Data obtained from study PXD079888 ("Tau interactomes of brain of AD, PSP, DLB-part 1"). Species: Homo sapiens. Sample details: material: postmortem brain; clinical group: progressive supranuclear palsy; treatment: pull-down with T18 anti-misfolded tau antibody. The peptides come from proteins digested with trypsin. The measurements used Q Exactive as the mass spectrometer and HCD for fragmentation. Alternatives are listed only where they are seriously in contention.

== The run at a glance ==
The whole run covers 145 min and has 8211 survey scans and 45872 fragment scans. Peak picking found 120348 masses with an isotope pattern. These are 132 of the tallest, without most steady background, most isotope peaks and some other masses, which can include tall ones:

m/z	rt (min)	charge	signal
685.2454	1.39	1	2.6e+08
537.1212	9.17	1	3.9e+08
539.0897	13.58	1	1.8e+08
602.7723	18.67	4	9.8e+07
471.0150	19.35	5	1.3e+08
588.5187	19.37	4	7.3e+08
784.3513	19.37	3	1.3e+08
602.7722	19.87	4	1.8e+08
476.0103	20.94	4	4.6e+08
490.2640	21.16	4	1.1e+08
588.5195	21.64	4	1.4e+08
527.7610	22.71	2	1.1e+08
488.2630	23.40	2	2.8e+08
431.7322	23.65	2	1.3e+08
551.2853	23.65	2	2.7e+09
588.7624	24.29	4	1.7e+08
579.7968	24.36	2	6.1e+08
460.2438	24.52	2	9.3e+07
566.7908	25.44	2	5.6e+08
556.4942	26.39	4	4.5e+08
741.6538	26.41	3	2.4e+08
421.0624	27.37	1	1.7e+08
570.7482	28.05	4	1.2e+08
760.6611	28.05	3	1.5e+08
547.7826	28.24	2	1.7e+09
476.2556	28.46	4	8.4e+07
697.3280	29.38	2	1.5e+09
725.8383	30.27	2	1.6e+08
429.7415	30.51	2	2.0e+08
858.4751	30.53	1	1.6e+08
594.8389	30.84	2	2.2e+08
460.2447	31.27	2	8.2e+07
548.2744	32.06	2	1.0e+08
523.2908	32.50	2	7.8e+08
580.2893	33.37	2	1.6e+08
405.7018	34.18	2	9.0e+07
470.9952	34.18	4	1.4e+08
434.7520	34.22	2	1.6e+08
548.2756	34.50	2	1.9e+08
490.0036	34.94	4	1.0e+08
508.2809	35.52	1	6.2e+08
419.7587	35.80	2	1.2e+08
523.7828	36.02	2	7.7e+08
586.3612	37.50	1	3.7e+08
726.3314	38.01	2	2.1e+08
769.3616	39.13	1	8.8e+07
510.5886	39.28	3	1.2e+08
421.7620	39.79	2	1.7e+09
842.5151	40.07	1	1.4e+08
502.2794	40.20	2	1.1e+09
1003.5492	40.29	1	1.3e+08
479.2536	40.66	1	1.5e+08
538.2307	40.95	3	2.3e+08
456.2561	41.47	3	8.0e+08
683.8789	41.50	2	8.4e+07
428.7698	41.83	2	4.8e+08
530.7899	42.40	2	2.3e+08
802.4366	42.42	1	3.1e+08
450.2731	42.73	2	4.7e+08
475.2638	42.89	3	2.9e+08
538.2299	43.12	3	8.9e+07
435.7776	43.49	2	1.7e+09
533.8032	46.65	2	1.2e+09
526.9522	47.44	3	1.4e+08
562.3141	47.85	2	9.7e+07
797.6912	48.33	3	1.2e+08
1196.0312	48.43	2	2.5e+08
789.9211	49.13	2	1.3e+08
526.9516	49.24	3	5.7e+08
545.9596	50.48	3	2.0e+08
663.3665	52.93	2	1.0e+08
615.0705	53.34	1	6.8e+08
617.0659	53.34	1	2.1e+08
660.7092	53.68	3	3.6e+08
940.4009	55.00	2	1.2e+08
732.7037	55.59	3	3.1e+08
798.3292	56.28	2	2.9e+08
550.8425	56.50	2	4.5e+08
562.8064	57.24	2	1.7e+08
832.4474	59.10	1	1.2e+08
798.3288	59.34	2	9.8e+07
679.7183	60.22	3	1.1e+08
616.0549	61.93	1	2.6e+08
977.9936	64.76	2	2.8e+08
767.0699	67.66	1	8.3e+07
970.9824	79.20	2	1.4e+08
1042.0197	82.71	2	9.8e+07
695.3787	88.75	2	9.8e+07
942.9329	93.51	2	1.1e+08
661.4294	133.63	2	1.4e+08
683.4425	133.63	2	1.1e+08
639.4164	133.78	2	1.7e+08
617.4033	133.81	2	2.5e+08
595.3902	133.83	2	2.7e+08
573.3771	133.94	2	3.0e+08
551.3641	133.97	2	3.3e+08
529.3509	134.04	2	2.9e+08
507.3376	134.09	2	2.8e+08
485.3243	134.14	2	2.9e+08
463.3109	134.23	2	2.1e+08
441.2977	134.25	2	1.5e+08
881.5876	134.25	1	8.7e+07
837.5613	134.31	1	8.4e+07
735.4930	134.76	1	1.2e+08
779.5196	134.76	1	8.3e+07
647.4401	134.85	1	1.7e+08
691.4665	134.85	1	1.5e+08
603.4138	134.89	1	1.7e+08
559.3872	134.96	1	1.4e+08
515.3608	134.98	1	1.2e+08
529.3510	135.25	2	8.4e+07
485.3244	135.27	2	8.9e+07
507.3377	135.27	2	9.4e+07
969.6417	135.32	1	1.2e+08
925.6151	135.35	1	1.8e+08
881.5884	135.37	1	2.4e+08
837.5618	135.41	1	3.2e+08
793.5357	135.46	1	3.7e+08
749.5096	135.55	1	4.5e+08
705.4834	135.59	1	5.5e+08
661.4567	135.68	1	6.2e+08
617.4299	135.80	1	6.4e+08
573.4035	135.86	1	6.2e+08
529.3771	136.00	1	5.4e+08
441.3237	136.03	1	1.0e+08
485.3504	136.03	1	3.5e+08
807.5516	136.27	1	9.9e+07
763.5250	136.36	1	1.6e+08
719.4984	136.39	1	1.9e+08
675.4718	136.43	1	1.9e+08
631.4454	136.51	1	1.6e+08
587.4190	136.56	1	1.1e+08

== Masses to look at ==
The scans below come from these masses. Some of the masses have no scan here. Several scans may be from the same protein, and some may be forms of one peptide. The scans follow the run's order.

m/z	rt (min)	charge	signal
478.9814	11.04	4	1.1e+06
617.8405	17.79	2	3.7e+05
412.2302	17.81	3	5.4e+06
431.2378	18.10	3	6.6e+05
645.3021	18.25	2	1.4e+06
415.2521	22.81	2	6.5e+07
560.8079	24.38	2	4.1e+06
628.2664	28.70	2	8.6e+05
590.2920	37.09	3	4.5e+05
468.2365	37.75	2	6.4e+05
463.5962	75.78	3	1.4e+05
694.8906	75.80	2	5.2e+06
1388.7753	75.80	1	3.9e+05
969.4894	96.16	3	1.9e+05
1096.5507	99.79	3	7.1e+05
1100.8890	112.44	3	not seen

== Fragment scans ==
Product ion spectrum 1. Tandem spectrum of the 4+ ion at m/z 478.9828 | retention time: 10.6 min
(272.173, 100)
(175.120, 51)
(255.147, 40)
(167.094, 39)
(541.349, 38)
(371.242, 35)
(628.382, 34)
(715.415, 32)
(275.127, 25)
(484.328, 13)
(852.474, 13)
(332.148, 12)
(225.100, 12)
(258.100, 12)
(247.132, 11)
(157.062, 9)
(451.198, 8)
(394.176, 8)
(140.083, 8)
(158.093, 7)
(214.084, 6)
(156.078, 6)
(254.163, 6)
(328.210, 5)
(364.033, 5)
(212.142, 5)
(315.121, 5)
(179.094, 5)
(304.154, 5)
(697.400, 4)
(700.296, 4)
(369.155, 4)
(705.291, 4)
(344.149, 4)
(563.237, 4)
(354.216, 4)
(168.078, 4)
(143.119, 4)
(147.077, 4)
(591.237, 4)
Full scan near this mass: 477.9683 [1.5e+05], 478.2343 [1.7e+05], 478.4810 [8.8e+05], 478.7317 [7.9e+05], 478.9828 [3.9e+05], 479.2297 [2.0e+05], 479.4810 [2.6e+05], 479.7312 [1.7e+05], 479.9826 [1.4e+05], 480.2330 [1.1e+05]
Interpretation: ETEGADSPRPEDSGIVPR with an M+1 precursor, 90%
Source protein: RNA-binding protein 20 (RBM20, Q5T481)
Fragment assignments:
| m/z | ion |
|---|---|
| 158.093 | y1-NH3 |
| 175.120 | y1 |
| 254.163 | y2-H2O |
| 255.147 | y2-NH3 |
| 272.173 | y2 |
| 332.148 | a3 |
| 354.216 | y3-NH3 |
| 371.242 | y3 |
| 484.328 | y4 |
| 541.349 | y5 |
| 628.382 | y6 |

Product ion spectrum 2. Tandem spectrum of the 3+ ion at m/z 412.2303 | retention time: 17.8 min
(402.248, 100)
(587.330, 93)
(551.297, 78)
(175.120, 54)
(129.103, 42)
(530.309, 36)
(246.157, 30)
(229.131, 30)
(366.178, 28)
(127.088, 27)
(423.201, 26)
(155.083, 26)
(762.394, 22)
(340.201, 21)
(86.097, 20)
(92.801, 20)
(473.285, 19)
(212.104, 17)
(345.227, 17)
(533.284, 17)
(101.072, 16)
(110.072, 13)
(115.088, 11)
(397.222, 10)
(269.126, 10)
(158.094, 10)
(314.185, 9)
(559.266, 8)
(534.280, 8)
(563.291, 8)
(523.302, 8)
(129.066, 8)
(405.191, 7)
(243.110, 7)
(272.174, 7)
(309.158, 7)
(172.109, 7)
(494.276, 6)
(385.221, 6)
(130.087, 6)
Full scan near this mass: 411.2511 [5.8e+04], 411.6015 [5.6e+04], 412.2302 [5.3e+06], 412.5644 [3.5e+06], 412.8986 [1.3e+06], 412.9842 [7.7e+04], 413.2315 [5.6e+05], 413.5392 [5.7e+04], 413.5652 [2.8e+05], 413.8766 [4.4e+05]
Interpretation: KGPGPGGPGGAGVAR, 99%
Source protein: Neurogranin (NRGN, Q92686)
Fragment assignments:
| m/z | ion |
|---|---|
| 101.072 | int(GA-CO) |
| 127.088 | int(GP-CO) |
| 129.066 | int(GA) |
| 155.083 | int(GP) |
| 158.094 | y1-NH3 |
| 175.120 | y1 |
| 212.104 | int(GPG) |
| 229.131 | y2-NH3 |
| 243.110 | int(GGAG) |
| 246.157 | y2 |
| 269.126 | int(GPGG) |
| 309.158 | int(GPGP) |
| 340.201 | b4 |
| 345.227 | y3 |
| 366.178 | int(PGPGG) |
| 385.221 | y4-NH3 |
| 402.248 | y4 |
| 423.201 | int(PGGPGG) |
| 473.285 | y5 |
| 494.276 | b6 |
| 523.302 | a7 |
| 530.309 | y6 |
| 533.284 | b7-H2O |
| 551.297 | b7 |
| 587.330 | y7 |
| 762.394 | b10 |

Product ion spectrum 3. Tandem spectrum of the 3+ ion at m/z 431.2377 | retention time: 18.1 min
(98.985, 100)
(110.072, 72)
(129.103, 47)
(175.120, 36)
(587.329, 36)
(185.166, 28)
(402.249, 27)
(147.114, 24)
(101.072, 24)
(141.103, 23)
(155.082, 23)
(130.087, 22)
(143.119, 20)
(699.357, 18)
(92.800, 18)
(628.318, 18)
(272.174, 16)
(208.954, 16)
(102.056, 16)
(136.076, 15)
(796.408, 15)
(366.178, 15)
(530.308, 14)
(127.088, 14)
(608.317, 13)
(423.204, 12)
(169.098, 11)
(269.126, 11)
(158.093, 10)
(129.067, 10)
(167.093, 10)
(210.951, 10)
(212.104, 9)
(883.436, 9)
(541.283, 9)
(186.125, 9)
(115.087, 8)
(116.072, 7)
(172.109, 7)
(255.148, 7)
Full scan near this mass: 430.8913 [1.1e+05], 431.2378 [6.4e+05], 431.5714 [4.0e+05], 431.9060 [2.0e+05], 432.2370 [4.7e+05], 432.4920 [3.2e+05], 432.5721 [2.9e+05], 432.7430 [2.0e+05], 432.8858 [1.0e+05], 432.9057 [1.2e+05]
Interpretation: not identified

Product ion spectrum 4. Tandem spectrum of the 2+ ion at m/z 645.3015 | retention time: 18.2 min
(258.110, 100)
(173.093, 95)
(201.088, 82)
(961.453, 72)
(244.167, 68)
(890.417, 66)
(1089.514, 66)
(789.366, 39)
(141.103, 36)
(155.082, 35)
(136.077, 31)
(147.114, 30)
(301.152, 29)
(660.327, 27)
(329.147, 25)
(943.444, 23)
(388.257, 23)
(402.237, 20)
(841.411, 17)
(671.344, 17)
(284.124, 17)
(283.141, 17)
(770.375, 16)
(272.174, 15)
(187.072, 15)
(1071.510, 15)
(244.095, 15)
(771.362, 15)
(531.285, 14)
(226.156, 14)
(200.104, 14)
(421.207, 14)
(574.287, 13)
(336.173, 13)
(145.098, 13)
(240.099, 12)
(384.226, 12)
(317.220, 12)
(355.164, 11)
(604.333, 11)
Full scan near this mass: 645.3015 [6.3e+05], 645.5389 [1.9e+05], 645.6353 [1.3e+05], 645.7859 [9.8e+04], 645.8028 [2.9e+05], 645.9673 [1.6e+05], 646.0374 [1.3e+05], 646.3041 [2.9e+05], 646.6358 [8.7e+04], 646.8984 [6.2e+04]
Interpretation: AEGAATEEEGTPK, 99%
Source protein: Brain acid soluble protein 1 (BASP1, P80723)
Fragment assignments:
| m/z | ion |
|---|---|
| 147.114 | y1 |
| 173.093 | a2 |
| 187.072 | int(EG) |
| 200.104 | int(GAA) |
| 201.088 | b2 |
| 226.156 | y2-H2O |
| 240.099 | b3-H2O |
| 244.167 | y2 |
| 258.110 | b3 |
| 301.152 | a4 |
| 329.147 | b4 |
| 384.226 | y4-H2O |
| 402.237 | y4 |
| 531.285 | y5 |
| 660.327 | y6 |
| 771.362 | y7-H2O |
| 789.366 | y7 |
| 890.417 | y8 |
| 943.444 | y9-H2O |
| 961.453 | y9 |
| 1071.510 | y11-H2O |
| 1089.514 | y11 |

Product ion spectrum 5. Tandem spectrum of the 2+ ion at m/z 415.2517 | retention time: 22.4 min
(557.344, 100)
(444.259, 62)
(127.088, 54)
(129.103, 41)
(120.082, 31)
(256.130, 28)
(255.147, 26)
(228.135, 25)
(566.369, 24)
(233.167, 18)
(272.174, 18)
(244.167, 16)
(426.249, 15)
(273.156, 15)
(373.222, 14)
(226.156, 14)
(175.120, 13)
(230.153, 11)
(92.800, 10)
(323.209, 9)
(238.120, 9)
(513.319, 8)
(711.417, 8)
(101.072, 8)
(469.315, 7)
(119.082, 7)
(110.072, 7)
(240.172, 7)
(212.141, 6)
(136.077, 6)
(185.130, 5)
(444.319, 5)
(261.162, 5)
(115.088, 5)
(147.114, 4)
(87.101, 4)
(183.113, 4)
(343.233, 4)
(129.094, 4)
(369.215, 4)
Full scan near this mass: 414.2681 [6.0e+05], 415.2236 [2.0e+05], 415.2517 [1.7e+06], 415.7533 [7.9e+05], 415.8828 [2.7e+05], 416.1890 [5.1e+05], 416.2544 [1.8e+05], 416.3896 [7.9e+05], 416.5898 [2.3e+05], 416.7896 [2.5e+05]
Interpretation: TKSLQPR, 90%
Source protein: General transcription factor 3C polypeptide 1 (GTF3C1, Q12789)
Fragment assignments:
| m/z | ion |
|---|---|
| 101.072 | Imm-Q |
| 175.120 | y1 |
| 212.141 | b2-H2O |
| 230.153 | b2 |
| 255.147 | y2-NH3 |
| 272.174 | y2 |
| 513.319 | y4 |
| 711.417 | y6-NH3 |

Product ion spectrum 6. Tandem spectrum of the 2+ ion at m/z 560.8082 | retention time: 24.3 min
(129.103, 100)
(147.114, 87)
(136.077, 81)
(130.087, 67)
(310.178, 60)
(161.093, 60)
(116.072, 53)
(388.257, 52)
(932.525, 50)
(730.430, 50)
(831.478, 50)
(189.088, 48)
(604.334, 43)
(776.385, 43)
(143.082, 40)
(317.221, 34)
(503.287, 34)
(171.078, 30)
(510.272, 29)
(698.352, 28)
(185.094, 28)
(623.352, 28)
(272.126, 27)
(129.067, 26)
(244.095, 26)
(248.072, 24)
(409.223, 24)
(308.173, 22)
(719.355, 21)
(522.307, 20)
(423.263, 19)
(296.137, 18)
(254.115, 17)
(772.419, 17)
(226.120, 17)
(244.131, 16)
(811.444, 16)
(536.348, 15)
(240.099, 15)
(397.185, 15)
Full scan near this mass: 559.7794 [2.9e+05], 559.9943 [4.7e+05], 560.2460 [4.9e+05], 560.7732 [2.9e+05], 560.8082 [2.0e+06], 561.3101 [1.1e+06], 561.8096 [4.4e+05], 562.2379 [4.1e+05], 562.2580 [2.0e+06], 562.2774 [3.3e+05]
Interpretation: STTTGHLIYK, 99%
Source protein: Elongation factor 1-alpha 2 (EEF1A2, Q05639) (or a close relative)
Fragment assignments:
| m/z | ion |
|---|---|
| 129.103 | y1-H2O |
| 130.087 | y1-NH3 |
| 136.077 | Imm-Y |
| 147.114 | y1 |
| 161.093 | a2 |
| 171.078 | b2-H2O |
| 189.088 | b2 |
| 272.126 | b3-H2O |
| 296.137 | int(TGH) |
| 308.173 | int(GHL) |
| 310.178 | y2 |
| 397.185 | int(TTGH) |
| 409.223 | int(TGHL) |
| 423.263 | y3 |
| 536.348 | y4 |
| 698.352 | b7 |
| 730.430 | y6 |
| 831.478 | y7 |
| 932.525 | y8 |

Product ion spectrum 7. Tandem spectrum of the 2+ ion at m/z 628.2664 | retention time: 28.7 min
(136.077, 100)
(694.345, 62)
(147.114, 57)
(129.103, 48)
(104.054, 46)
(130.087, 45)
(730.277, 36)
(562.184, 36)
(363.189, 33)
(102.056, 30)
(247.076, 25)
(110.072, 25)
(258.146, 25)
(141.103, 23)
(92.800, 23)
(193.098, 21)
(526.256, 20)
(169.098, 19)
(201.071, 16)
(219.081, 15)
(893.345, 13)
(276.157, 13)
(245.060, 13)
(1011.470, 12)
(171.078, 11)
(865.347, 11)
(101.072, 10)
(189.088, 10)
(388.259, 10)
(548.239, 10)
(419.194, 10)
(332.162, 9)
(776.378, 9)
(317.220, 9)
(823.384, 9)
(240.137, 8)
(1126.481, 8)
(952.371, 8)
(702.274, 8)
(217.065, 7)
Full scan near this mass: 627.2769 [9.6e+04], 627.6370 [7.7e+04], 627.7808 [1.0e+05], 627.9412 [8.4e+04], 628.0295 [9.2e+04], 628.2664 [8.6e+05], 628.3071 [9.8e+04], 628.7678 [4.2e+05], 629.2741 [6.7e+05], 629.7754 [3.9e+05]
Interpretation: M[Oxidation]D[Dehydrated]STEPAYSEK, 90%
Source protein: Elongation factor 1-alpha 2 (EEF1A2, Q05639)
Fragment assignments:
| m/z | ion |
|---|---|
| 102.056 | Imm-E |
| 104.054 | Imm-M |
| 129.103 | y1-H2O |
| 130.087 | y1-NH3 |
| 136.077 | Imm-Y |
| 141.103 | int(PA-CO) |
| 147.114 | y1 |
| 169.098 | int(PA) |
| 171.078 | int(ST-H2O) |
| 189.088 | int(ST) |
| 217.065 | a2 |
| 245.060 | b2 |
| 258.146 | y2-H2O |
| 276.157 | y2 |
| 332.162 | int(PAY) |
| 363.189 | y3 |
| 419.194 | int(PAYS) |
| 526.256 | y4 |
| 548.239 | int(PAYSE) |
| 562.184 | b5 |
| 694.345 | y6 |
| 730.277 | b7 |
| 823.384 | y7 |
| 865.347 | a8 |
| 893.345 | b8 |
| 1011.470 | y9 |

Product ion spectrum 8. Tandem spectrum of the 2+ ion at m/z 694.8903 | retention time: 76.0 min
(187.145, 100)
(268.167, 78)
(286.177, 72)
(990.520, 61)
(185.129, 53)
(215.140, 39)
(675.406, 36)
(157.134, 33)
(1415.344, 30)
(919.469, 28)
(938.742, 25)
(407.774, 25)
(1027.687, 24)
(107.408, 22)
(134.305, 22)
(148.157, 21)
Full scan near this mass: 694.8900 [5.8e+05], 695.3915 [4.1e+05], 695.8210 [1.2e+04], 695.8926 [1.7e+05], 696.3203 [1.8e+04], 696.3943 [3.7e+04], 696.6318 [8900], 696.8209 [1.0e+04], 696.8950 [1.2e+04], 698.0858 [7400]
Interpretation: LATLADEVSASLAK, 90%
Source protein: Microtubule-associated protein tau (MAPT, P10636)
Fragment assignments:
| m/z | ion |
|---|---|
| 157.134 | a2 |
| 185.129 | b2 |
| 187.145 | int(TL-CO) |
| 215.140 | int(TL) |
| 268.167 | b3-H2O |
| 286.177 | b3 |
| 675.406 | y7 |
| 919.469 | y9 |
| 990.520 | y10 |

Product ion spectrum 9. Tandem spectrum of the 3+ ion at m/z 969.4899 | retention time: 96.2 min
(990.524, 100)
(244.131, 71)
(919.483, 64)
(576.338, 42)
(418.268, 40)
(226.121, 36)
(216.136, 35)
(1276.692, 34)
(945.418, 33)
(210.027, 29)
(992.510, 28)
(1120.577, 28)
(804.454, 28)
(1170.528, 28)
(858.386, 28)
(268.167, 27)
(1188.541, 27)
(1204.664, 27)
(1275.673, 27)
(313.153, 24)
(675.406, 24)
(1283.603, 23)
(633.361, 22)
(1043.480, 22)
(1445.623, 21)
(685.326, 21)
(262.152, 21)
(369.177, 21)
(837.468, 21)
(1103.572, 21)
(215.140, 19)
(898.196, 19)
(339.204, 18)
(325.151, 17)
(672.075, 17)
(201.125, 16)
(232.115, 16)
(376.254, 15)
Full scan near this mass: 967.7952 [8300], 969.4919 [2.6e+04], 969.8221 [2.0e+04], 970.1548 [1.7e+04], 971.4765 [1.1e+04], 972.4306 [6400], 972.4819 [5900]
Compared with scan 8, this peptide measures about 1517.68 Da heavier. Recurring here: scan 8's y7, y9 and y10.
Interpretation: NVSSTGSIDMVDSPQLATLADEVSASLAK, 90%
Source protein: Microtubule-associated protein tau (MAPT, P10636)
Fragment assignments:
| m/z | ion |
|---|---|
| 201.125 | y2-NH3 |
| 313.153 | int(SPQ) |
| 339.204 | int(PQL) |
| 418.268 | y4 |
| 576.338 | y6 |
| 675.406 | y7 |
| 804.454 | y8 |
| 919.483 | y9 |
| 990.524 | y10 |
| 1188.541 | b12-H2O |
| 1204.664 | y12 |
| 1275.673 | y13 |

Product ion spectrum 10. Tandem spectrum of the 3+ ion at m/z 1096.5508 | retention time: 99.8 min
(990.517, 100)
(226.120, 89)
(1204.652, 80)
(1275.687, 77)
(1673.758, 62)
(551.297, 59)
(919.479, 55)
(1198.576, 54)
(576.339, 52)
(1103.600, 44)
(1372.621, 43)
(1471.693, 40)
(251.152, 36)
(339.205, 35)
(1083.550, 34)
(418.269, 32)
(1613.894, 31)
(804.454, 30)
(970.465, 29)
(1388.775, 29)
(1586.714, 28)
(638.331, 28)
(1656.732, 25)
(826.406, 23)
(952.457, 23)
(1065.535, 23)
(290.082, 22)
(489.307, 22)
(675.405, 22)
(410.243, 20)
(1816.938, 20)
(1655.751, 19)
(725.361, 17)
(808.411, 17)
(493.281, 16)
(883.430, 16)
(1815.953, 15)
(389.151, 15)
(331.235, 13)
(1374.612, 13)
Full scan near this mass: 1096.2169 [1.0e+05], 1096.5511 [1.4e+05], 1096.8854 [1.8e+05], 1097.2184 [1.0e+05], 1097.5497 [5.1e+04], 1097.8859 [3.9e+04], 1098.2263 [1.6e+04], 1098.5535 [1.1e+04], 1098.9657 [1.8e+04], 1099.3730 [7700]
Interpretation: no reliable match

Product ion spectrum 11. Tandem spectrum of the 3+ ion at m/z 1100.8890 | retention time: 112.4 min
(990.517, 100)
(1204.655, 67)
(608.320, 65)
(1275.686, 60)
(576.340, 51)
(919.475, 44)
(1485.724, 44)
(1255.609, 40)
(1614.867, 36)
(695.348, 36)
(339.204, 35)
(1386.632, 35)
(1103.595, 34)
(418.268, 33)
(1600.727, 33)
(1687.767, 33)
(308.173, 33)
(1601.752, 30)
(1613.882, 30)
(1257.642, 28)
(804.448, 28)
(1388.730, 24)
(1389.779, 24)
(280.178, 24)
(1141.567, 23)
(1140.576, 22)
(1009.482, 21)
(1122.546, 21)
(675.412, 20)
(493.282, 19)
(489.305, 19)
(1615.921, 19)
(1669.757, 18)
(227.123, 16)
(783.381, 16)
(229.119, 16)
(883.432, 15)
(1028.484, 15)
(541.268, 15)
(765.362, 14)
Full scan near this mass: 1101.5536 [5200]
Against scan 9, this peptide measures about 394.20 Da heavier. The peaks in common include that scan's y4, y6, y7, y8, y9, y10, y12 and y13.
Interpretation: H[Carbamidomethyl]LSNVSSTGSIDMVDSPQLATLADEVSASLAK, 65%; alternatively anything else, 35%
Source protein: Microtubule-associated protein tau (MAPT, P10636), if the peptide is right
Fragment assignments:
| m/z | ion |
|---|---|
| 229.119 | int(ID) |
| 280.178 | a2 |
| 308.173 | b2 |
| 339.204 | int(PQL) |
| 418.268 | y4 |
| 489.305 | y5 |
| 576.340 | y6 |
| 608.320 | b5 |
| 675.412 | y7 |
| 695.348 | b6 |
| 765.362 | b7-NH3 |
| 804.448 | y8 |
| 883.432 | b8 |
| 919.475 | y9 |
| 990.517 | y10 |
| 1009.482 | b10-H2O |
| 1103.595 | y11 |
| 1122.546 | b11-H2O |
| 1140.576 | b11 |
| 1204.655 | y12 |
| 1255.609 | b12 |
| 1275.686 | y13 |
| 1386.632 | b13 |
| 1485.724 | b14 |
| 1600.727 | b15 |
| 1613.882 | y16 |
| 1669.757 | b16-H2O |
| 1687.767 | b16 |

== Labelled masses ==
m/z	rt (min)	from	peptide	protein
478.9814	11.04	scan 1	ETEGADSPRPEDSGIVPR with an M+1 precursor	RBM20
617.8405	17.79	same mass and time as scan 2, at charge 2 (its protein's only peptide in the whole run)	KGPGPGGPGGAGVAR	NRGN (rests on one peptide)
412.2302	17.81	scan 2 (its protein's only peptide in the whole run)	KGPGPGGPGGAGVAR	NRGN (rests on one peptide)
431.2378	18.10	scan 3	unknown	-
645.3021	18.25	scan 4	AEGAATEEEGTPK	BASP1
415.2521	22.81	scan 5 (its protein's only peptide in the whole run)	TKSLQPR	GTF3C1 (rests on one peptide)
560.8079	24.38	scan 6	STTTGHLIYK	EEF1A2 (or a close relative)
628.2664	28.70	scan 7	M[Oxidation]D[Dehydrated]STEPAYSEK	EEF1A2
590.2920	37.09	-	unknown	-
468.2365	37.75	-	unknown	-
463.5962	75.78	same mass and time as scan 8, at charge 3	LATLADEVSASLAK	MAPT
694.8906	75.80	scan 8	LATLADEVSASLAK	MAPT
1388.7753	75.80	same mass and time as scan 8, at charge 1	LATLADEVSASLAK	MAPT
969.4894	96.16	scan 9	NVSSTGSIDMVDSPQLATLADEVSASLAK	MAPT
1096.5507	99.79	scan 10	unknown	-
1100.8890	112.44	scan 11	H[Carbamidomethyl]LSNVSSTGSIDMVDSPQLATLADEVSASLAK (uncertain)	MAPT, if the peptide is right

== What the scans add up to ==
- Scans 6 and 7: 2 peptides of Elongation factor 1-alpha 2 (EEF1A2, Q05639). These scans cover residues 21-30 and 155-165 of its 463 residues. 1 of the peptides could also come from a close relative.
- Scans 8 and 9: 2 peptides of Microtubule-associated protein tau (MAPT, P10636). These scans cover residues 727-755 of its 758 residues. Scan 11 may belong here too.